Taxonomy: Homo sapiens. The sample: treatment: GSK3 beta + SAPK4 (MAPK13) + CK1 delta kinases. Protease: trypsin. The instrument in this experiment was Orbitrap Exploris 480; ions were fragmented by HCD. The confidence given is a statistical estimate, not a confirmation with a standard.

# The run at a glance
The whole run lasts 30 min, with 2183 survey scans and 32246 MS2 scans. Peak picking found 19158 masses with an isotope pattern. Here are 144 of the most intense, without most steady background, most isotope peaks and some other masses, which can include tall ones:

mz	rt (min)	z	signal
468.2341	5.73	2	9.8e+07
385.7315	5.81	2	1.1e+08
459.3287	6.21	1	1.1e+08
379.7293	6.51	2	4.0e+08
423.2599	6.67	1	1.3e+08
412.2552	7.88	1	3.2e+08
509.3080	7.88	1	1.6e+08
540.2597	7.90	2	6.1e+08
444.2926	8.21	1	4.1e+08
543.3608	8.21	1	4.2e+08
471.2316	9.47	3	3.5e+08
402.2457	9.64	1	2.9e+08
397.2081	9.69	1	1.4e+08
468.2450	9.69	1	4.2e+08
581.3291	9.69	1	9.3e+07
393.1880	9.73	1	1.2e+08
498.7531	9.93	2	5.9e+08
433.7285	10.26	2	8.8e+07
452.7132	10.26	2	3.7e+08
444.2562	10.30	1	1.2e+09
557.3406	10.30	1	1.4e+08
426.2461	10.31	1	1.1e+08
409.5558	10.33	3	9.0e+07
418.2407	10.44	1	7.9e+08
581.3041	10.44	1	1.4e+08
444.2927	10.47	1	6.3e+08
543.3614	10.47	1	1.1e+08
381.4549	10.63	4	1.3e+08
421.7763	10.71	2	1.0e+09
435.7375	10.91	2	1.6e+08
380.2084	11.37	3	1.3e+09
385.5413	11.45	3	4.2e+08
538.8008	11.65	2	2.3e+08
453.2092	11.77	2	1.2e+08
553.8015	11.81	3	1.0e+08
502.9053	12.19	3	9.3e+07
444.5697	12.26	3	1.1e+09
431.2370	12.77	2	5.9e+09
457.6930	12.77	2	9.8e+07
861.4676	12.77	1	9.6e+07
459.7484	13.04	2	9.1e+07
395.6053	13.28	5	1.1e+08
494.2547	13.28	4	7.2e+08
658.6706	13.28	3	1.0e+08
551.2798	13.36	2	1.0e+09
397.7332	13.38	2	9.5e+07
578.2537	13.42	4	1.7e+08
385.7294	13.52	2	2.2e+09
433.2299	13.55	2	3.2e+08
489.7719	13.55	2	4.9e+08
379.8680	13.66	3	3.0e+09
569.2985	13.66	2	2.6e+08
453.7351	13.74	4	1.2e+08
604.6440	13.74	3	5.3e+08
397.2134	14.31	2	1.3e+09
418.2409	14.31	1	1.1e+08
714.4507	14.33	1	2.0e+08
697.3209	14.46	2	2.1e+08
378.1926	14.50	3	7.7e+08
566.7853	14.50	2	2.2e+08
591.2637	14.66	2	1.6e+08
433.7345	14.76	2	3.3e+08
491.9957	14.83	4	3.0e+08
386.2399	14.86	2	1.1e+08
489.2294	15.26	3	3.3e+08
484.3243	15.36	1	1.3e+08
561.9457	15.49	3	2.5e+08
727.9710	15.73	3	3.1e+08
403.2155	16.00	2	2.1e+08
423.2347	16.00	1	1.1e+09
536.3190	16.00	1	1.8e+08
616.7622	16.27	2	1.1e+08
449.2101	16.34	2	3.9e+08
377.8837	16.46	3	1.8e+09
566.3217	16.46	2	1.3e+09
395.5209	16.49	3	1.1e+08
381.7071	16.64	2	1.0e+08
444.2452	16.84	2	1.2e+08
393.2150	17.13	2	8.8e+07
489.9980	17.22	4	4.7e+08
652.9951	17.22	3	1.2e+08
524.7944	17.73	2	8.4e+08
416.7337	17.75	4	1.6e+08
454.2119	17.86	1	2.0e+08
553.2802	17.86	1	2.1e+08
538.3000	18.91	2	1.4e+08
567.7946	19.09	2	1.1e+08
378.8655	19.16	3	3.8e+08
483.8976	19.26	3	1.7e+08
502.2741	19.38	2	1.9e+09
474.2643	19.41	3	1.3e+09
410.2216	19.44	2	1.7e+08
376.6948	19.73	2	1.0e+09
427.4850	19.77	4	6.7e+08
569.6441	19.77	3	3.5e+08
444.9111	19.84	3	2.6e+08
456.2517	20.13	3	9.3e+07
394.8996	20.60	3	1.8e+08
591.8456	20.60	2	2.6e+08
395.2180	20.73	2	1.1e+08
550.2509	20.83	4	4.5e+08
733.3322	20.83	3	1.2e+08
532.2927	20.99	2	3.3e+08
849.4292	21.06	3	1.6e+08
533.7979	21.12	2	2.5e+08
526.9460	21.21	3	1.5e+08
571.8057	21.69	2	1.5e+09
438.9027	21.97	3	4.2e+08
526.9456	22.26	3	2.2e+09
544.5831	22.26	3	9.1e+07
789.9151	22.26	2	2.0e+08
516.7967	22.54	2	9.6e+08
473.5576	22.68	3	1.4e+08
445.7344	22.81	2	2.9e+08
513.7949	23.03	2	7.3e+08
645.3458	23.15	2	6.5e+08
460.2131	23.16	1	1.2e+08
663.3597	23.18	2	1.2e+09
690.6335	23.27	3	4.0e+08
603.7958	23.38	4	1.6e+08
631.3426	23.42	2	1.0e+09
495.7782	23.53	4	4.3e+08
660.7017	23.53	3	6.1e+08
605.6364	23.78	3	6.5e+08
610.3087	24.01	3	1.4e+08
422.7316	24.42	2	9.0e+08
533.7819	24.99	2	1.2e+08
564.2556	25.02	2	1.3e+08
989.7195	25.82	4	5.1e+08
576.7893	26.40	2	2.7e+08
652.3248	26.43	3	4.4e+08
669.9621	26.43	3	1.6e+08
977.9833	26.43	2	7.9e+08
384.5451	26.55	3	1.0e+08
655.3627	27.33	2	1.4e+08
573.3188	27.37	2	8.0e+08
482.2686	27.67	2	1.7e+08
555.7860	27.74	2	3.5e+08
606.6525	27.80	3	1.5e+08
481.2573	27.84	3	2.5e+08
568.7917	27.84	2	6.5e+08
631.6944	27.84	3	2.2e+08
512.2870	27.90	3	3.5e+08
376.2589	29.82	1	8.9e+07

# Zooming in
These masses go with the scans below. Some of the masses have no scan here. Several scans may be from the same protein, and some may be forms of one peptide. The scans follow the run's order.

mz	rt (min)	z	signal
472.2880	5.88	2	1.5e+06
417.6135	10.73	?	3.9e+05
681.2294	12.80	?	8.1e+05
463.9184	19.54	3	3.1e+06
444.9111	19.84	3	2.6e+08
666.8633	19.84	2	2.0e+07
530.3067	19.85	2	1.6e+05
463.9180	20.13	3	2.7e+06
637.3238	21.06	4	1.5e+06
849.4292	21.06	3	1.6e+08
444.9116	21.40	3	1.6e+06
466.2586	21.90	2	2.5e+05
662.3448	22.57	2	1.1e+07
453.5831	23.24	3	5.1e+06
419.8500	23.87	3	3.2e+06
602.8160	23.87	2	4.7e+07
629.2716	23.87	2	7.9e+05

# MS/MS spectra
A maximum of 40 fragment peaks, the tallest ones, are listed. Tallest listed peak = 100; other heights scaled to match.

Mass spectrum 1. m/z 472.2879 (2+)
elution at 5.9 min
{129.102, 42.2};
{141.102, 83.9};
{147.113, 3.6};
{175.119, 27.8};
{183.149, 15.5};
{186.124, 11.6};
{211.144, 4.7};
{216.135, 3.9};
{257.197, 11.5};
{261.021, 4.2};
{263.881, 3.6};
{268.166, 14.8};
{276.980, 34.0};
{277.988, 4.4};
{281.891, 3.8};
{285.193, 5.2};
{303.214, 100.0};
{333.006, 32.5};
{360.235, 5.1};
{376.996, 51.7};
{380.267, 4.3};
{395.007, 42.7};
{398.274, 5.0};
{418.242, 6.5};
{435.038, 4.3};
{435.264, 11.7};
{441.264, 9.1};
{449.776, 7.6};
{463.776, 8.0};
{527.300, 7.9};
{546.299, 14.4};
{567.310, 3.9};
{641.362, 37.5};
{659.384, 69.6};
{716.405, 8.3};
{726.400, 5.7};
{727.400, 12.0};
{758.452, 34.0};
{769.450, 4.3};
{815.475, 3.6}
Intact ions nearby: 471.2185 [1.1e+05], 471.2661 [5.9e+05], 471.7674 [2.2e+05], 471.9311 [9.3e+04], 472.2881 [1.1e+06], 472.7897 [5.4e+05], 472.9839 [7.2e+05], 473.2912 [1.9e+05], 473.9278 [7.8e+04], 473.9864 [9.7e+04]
Call: K(cam)VLQDKR - 80%; else (cam)-KVLQDKR - 10%
The peaks do not settle the modification site.
Protein: Glycogen synthase kinase-3 beta (GSK3B, P49841) (or a close relative)
Labelled peaks, taking the likeliest candidate: y1 at 175.119 | a2 at 257.197 | b2-NH3 at 268.166 | b2 at 285.193 | y2 at 303.214 | b3-H2O at 380.267 | b3 at 398.274 | y3 at 418.242 | p-NH3++ at 463.776 | y4 at 546.299 | b5 at 641.362 | y5 at 659.384 | y6 at 758.452 | b6 at 769.450

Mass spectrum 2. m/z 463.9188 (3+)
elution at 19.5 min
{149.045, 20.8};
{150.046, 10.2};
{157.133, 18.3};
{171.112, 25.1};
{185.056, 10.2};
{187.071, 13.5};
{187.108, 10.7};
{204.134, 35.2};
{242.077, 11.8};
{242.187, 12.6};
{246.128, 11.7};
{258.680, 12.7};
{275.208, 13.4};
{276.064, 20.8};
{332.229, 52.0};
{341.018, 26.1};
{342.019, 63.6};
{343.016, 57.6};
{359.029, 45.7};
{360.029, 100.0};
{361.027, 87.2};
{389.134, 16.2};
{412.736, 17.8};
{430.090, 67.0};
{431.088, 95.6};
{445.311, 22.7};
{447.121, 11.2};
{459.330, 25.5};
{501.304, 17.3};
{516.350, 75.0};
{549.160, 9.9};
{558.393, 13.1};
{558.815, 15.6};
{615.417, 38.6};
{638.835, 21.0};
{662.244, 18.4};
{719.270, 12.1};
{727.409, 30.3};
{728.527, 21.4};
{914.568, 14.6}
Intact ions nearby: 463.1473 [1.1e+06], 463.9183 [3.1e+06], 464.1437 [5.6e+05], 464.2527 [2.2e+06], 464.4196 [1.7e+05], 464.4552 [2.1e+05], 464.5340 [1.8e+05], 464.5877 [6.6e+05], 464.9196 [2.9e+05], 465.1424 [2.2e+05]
Call: LC(cam)DSGELVAIKK(cam) - 60%; else LC(cam)DSGELVAIK(cam)K - 10%
The peaks do not settle the modification site.
Protein: Glycogen synthase kinase-3 beta (GSK3B, P49841), if the peptide is right
Labelled peaks, taking the likeliest candidate: y1-NH3 at 187.108 | y1 at 204.134 | a2 at 246.128 | y4++ at 258.680 | y2 at 332.229 | y3 at 445.311 | y9++ at 501.304 | y4 at 516.350 | y10++ at 558.815 | y5 at 615.417 | y11++ at 638.835 | b6 at 662.244 | y8 at 914.568

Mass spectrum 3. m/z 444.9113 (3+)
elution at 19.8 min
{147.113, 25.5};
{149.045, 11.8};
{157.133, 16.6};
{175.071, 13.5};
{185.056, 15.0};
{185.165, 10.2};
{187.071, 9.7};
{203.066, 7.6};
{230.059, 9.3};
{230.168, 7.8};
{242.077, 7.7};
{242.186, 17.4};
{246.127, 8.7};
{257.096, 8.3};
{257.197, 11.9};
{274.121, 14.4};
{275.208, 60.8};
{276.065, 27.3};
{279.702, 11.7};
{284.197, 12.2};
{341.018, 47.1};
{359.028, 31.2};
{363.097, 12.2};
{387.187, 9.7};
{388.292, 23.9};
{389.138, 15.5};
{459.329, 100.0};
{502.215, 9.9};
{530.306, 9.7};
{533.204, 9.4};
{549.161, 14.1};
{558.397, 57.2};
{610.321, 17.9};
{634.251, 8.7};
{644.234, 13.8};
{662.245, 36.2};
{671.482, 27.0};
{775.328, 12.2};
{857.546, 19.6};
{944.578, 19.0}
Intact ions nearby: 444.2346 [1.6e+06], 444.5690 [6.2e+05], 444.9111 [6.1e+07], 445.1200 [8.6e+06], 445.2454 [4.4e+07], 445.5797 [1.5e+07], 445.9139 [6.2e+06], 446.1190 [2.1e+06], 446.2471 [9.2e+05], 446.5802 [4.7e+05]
Call: LC(cam)DSGELVAIKK - 99%
Protein: Glycogen synthase kinase-3 beta (GSK3B, P49841)
Labelled peaks: y1 at 147.113 | internal DS-CO at 175.071 | internal DS-H2O at 185.056 | internal GE at 187.071 | internal DS at 203.066 | y4++ at 230.168 | internal IK at 242.186 | a2 at 246.127 | y2-H2O at 257.197 | b2 at 274.121 | y2 at 275.208 | internal C(cam)D at 276.065 | y5++ at 279.702 | internal LVA at 284.197 | internal C(cam)DS at 363.097 | internal SGEL at 387.187 | y3 at 388.292 | y4 at 459.329 | y10++ at 530.306 | b5 at 533.204 | y5 at 558.397 | y11++ at 610.321 | a6 at 634.251 | b6-H2O at 644.234 | b6 at 662.245 | y6 at 671.482 | b7 at 775.328 | y8 at 857.546 | y9 at 944.578

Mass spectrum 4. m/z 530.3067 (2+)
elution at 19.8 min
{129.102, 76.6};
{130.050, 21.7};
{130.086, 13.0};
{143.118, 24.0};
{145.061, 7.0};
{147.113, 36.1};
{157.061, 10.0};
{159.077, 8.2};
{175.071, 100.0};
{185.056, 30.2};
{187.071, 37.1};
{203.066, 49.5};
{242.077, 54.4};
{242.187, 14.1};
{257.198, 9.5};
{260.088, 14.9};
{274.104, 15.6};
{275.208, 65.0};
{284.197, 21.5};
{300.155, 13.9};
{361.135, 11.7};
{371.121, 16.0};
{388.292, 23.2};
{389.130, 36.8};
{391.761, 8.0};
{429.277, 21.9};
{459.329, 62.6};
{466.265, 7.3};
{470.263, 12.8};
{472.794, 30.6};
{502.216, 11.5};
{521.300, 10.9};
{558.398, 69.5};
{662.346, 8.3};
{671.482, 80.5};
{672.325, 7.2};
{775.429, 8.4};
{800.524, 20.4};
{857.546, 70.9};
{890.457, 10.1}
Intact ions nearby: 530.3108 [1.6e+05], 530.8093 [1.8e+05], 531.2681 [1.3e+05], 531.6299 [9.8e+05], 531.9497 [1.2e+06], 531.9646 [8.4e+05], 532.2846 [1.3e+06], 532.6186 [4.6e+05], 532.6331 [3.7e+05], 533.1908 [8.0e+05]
Relative to scan 3, this peptide measures about 273.11 Da lighter. Shared peaks include scan 3's y1, y2, y3, y4, y5, y6 and y8. Moved by the same mass: that scan's b5 to 260.088 (b3 here), b6 to 389.130 (b4 here), b7 to 502.216 (b5 here).
Call: DSGELVAIKK - 99%
Protein: Glycogen synthase kinase-3 beta (GSK3B, P49841)
Labelled peaks: y1-H2O at 129.102 | y1-NH3 at 130.086 | internal SG at 145.061 | y1 at 147.113 | internal GE-CO at 159.077 | a2 at 175.071 | b2-H2O at 185.056 | internal GE at 187.071 | b2 at 203.066 | b3-H2O at 242.077 | internal IK at 242.187 | y2-H2O at 257.198 | b3 at 260.088 | internal SGE at 274.104 | y2 at 275.208 | internal LVA at 284.197 | internal GEL at 300.155 | a4 at 361.135 | b4-H2O at 371.121 | y3 at 388.292 | b4 at 389.130 | y7-H2O++ at 391.761 | y8++ at 429.277 | y4 at 459.329 | y9++ at 472.794 | b5 at 502.216 | p-H2O++ at 521.300 | y5 at 558.398 | y6 at 671.482 | b7 at 672.325 | y7 at 800.524 | y8 at 857.546

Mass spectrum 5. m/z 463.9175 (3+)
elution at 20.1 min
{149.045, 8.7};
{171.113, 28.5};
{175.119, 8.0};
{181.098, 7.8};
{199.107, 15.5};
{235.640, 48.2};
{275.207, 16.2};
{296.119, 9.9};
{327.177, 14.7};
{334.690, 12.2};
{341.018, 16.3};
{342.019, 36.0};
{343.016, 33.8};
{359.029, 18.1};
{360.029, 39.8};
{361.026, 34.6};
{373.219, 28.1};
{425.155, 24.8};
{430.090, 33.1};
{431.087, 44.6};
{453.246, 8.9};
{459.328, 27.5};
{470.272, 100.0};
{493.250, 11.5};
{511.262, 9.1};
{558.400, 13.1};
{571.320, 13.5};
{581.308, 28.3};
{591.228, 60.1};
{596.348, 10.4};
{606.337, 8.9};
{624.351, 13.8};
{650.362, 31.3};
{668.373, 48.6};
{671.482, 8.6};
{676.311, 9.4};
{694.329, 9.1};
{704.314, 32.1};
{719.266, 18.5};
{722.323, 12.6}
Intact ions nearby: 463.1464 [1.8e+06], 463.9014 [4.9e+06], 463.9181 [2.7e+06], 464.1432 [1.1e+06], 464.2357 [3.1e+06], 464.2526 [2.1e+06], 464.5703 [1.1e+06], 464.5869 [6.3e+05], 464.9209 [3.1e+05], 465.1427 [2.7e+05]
Call: (cam)-LC(cam)DSGELVAIKK - 30%
Protein: Glycogen synthase kinase-3 beta (GSK3B, P49841), if the peptide is right
Labelled peaks: b1 at 171.113 | y2 at 275.207 | y4 at 459.328 | y5 at 558.400 | y6 at 671.482 | b6 at 719.266

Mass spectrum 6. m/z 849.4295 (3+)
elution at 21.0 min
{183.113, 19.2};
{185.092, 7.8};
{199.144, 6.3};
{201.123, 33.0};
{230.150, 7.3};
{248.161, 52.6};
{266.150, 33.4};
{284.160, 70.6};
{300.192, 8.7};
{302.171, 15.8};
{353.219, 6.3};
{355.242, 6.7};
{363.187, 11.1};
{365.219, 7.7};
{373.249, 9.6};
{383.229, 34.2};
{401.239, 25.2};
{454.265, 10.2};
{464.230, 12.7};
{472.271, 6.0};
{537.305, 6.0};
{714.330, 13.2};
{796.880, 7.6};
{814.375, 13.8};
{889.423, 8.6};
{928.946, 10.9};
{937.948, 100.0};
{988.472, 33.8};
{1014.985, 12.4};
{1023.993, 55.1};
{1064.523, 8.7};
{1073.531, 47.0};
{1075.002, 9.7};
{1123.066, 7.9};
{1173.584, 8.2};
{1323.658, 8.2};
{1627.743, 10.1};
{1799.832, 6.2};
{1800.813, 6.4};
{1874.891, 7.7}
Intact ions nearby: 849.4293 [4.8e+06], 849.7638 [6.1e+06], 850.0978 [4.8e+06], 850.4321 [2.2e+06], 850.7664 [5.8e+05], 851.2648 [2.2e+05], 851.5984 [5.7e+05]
Call: VTTVVATPGQGPDRPQEVSYTDTK - 99%
Protein: Glycogen synthase kinase-3 beta (GSK3B, P49841)
Labelled peaks: b2-H2O at 183.113 | internal VV at 199.144 | b2 at 201.123 | y2-H2O at 230.150 | y2 at 248.161 | b3-H2O at 284.160 | internal TVV at 300.192 | b3 at 302.171 | y3 at 363.187 | b4-H2O at 383.229 | b4 at 401.239 | y6 at 714.330 | y14++ at 796.880 | y16++ at 889.423 | y17-H2O++ at 928.946 | y17++ at 937.948 | y18++ at 988.472 | y19-H2O++ at 1014.985 | y19++ at 1023.993 | y20-H2O++ at 1064.523 | y20++ at 1073.531 | y21++ at 1123.066 | y22++ at 1173.584 | y11 at 1323.658 | y17 at 1874.891

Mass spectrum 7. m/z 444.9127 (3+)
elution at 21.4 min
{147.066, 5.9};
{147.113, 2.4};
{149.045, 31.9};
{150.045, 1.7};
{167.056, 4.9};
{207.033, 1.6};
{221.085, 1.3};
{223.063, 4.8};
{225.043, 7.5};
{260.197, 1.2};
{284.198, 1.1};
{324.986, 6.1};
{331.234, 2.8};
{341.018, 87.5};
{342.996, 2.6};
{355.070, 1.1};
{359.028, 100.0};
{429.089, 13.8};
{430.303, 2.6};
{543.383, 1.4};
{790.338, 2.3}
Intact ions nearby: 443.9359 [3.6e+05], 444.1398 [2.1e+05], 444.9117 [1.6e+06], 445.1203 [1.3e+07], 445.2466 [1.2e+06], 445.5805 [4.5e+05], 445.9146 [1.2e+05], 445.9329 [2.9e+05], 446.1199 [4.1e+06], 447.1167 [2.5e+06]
Call: KLC(cam)DSGELVAIK - 90%
Protein: Glycogen synthase kinase-3 beta (GSK3B, P49841)
Labelled peaks: y1 at 147.113 | y2 at 260.197 | y3 at 331.234 | y4 at 430.303 | y5 at 543.383 | b7 at 790.338

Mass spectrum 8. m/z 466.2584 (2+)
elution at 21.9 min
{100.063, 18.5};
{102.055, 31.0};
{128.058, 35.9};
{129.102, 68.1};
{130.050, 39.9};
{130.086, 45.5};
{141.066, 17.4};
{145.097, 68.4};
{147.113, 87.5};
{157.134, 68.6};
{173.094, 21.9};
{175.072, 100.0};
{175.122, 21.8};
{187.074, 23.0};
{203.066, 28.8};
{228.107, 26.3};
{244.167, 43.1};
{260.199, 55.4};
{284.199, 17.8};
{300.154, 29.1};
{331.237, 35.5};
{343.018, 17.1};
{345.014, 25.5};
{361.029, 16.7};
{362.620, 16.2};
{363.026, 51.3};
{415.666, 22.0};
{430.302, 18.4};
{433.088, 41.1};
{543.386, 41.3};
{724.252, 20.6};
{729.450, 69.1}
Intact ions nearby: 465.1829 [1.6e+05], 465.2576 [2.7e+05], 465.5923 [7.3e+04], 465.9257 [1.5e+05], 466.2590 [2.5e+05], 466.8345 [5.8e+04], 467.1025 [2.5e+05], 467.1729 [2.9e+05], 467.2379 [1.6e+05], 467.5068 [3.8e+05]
Relative to scan 4, this peptide measures about 128.10 Da lighter. Shared peaks include that scan's b2 and y1. Shifted by that mass: that scan's y3 to 260.199 (y2 here), y4 to 331.237 (y3 here), y5 to 430.302 (y4 here), y6 to 543.386 (y5 here), y8 to 729.450 (y7 here).
Call: DSGELVAIK - 99%
Protein: Glycogen synthase kinase-3 beta (GSK3B, P49841)
Labelled peaks: immonium E at 102.055 | y1-H2O at 129.102 | y1-NH3 at 130.086 | y1 at 147.113 | a2 at 175.072 | b2 at 203.066 | y2 at 260.199 | internal LVA at 284.199 | internal GEL at 300.154 | y3 at 331.237 | y4 at 430.302 | y5 at 543.386 | y7 at 729.450

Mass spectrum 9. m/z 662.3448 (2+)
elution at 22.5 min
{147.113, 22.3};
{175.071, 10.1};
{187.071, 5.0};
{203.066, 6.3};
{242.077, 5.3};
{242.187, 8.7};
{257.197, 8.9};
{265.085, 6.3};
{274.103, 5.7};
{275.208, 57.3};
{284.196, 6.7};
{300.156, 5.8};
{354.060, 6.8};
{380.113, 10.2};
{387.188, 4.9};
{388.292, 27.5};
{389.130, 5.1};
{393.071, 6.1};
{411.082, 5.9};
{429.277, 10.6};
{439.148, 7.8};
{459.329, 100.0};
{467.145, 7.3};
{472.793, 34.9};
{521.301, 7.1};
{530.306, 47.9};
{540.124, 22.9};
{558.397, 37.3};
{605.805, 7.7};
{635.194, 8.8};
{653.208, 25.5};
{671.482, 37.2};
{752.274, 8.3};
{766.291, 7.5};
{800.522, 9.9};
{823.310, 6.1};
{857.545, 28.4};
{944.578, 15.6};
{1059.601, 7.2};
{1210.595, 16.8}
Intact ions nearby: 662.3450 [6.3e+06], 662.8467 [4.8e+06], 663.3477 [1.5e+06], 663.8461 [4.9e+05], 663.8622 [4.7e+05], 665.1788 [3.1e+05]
Relative to scan 3, this peptide measures about 9.04 Da lighter. The peaks in common include scan 3's y2, y3, y4, y5, y6, y8, y9 and y10++. Shifted by that mass, divided by the ion's charge: that scan's b2 to 265.085, b6 to 653.208, b7 to 766.291, y11++ to 605.805.
Call: LC(triox)DSGELVAIKK - 90%
Protein: Glycogen synthase kinase-3 beta (GSK3B, P49841)
Labelled peaks: y1 at 147.113 | internal DS-CO at 175.071 | internal GE at 187.071 | internal DS at 203.066 | internal IK at 242.187 | y2-H2O at 257.197 | b2 at 265.085 | internal SGE at 274.103 | y2 at 275.208 | internal LVA at 284.196 | internal GEL at 300.156 | internal C(triox)DS at 354.060 | b3 at 380.113 | internal SGEL at 387.188 | y3 at 388.292 | internal DSGE at 389.130 | internal C(triox)DSG at 411.082 | y8++ at 429.277 | a4 at 439.148 | y4 at 459.329 | b4 at 467.145 | y9++ at 472.793 | y10-H2O++ at 521.301 | y10++ at 530.306 | y5 at 558.397 | y11++ at 605.805 | b6-H2O at 635.194 | b6 at 653.208 | y6 at 671.482 | b7 at 766.291 | y7 at 800.522 | y8 at 857.545 | y9 at 944.578 | y10 at 1059.601 | y11 at 1210.595

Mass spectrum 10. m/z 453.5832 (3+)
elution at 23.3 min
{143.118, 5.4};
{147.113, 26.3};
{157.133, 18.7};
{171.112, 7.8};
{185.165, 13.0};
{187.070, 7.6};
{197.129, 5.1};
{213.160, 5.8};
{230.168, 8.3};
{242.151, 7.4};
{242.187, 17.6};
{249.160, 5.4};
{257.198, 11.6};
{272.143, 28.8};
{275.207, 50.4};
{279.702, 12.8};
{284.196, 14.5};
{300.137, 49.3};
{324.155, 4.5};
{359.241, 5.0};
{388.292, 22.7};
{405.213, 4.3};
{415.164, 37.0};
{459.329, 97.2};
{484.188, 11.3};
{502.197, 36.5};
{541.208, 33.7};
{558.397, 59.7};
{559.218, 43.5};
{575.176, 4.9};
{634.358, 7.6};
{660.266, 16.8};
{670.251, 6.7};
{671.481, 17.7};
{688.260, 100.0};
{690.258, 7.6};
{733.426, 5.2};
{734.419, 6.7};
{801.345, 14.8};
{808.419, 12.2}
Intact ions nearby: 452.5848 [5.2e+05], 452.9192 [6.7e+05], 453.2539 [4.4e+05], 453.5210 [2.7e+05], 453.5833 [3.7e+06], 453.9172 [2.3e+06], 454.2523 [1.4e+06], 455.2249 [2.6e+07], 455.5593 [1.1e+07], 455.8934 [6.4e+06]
Compared with scan 3, this peptide measures about 26.02 Da heavier. Recurring here: scan 3's y1, y2, y3, y4, y4++, y5, y5++ and y6. Moved by the same mass: scan 3's b2 to 300.137, b5 to 559.218, b6 to 688.260, b7 to 801.345.
Call: (+26)-LC(cam)DSGELVAIKK - 90%
Protein: Glycogen synthase kinase-3 beta (GSK3B, P49841)
Labelled peaks: internal VA-CO at 143.118 | y1 at 147.113 | internal VA at 171.112 | internal LV-CO at 185.165 | internal GE at 187.070 | internal LV at 213.160 | y4++ at 230.168 | internal IK at 242.187 | y2-H2O at 257.198 | a2 at 272.143 | y2 at 275.207 | y5++ at 279.702 | internal LVA at 284.196 | b2 at 300.137 | y3 at 388.292 | b3 at 415.164 | y4 at 459.329 | b4-H2O at 484.188 | b4 at 502.197 | b5-H2O at 541.208 | y5 at 558.397 | b5 at 559.218 | a6 at 660.266 | b6-H2O at 670.251 | y6 at 671.481 | b6 at 688.260 | b7 at 801.345

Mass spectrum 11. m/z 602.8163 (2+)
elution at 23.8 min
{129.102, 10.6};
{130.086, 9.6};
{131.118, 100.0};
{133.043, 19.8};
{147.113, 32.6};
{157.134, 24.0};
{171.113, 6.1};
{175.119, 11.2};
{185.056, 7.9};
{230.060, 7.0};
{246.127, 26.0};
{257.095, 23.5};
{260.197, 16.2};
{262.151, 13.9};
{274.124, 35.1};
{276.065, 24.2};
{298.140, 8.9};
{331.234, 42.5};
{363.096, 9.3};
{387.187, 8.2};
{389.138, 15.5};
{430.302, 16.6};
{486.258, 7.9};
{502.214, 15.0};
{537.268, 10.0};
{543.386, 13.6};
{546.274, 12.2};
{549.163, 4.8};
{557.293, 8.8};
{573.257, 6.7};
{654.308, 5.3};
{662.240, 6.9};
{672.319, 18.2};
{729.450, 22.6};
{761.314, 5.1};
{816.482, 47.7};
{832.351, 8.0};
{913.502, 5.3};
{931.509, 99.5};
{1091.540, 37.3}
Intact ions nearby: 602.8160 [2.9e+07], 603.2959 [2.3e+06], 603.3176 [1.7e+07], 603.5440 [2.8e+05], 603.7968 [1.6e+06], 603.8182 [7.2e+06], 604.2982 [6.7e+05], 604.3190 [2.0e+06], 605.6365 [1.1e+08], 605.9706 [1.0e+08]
Relative to scan 3, the neutral mass is about 128.09 Da lighter. Shared peaks include that scan's b2, b6 and y1. Shifted by that mass: scan 3's y3 to 260.197 (y2 here), y4 to 331.234 (y3 here), y5 to 430.302 (y4 here), y6 to 543.386 (y5 here), y8 to 729.450 (y7 here).
Call: LC(cam)DSGELVAIK - 99%
Protein: Glycogen synthase kinase-3 beta (GSK3B, P49841)
Labelled peaks: y1-H2O at 129.102 | y1-NH3 at 130.086 | immonium C(cam) at 133.043 | y1 at 147.113 | internal VA at 171.113 | a2 at 246.127 | y2 at 260.197 | b2 at 274.124 | internal C(cam)D at 276.065 | y3 at 331.234 | internal C(cam)DS at 363.096 | internal SGEL at 387.187 | y4 at 430.302 | y10-H2O++ at 537.268 | y5 at 543.386 | y10++ at 546.274 | b6 at 662.240 | y7 at 729.450 | y8 at 816.482 | y9-H2O at 913.502 | y9 at 931.509 | y10 at 1091.540

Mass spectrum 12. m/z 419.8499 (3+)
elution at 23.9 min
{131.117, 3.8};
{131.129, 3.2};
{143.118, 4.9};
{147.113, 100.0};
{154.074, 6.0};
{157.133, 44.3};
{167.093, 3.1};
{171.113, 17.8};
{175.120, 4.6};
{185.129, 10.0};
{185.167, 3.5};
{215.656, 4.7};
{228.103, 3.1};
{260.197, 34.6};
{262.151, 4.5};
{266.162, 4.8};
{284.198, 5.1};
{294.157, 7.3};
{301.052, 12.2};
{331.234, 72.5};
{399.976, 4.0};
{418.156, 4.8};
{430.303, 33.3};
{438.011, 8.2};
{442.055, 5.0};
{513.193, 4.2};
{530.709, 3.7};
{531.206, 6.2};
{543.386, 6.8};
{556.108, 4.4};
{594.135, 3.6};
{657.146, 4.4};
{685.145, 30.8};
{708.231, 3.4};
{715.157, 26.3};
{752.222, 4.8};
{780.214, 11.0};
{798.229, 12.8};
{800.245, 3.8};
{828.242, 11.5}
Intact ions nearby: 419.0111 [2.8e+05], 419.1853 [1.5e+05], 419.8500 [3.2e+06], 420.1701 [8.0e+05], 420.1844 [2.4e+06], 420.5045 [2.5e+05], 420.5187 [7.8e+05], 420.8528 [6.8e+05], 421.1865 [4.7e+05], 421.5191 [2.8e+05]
Against scan 11, this peptide measures about 52.91 Da heavier. Recurring here: scan 11's y1, y2, y3, y4 and y5. Shifted by that mass: scan 11's b6 to 715.157.
Call: LC(cam)DSGELVAIK with an iron(III) ion in place of three protons (+52.911 Da); the site is not settled - 90%
Protein: Glycogen synthase kinase-3 beta (GSK3B, P49841)
Labelled peaks: internal VA-CO at 143.118 | y1 at 147.113 | internal AI-CO at 157.133 | internal VA at 171.113 | internal AI at 185.129 | y4++ at 215.656 | y2 at 260.197 | internal LVA at 284.198 | y3 at 331.234 | y4 at 430.303 | y5 at 543.386 | b6 at 715.157 | a7 at 800.245 | b7 at 828.242

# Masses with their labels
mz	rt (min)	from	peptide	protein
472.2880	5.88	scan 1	K(cam)VLQDKR (site uncertain)	GSK3B (or a close relative)
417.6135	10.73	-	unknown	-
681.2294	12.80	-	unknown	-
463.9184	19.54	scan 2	LC(cam)DSGELVAIKK(cam) (uncertain)	GSK3B, if the peptide is right
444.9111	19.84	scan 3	LC(cam)DSGELVAIKK	GSK3B
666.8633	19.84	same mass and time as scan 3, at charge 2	LC(cam)DSGELVAIKK	GSK3B
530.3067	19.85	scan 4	DSGELVAIKK	GSK3B
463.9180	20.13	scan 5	(cam)-LC(cam)DSGELVAIKK (only a guess)	GSK3B, if the peptide is right
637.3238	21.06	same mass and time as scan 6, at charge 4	VTTVVATPGQGPDRPQEVSYTDTK	GSK3B
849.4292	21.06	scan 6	VTTVVATPGQGPDRPQEVSYTDTK	GSK3B
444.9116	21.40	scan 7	KLC(cam)DSGELVAIK	GSK3B
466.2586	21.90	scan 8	DSGELVAIK	GSK3B
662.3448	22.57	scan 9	LC(triox)DSGELVAIKK	GSK3B
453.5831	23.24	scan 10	(+26)-LC(cam)DSGELVAIKK	GSK3B
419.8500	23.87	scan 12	LC(cam)DSGELVAIK with an iron(III) ion in place of three protons (+52.911 Da); the site is not settled	GSK3B
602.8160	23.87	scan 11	LC(cam)DSGELVAIK	GSK3B
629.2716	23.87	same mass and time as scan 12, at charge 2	LC(cam)DSGELVAIK with an iron(III) ion in place of three protons (+52.911 Da) (unlocalised)	GSK3B

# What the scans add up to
- Scans 1, 3, 4, 6, 7, 8, 9, 10, 11 and 12: 7 peptides of Glycogen synthase kinase-3 beta (GSK3B, P49841). These scans cover residues 37-60 and 74-92 of its 420 residues. 1 of the peptides could also come from a close relative. Scans 2 and 5 may belong here too.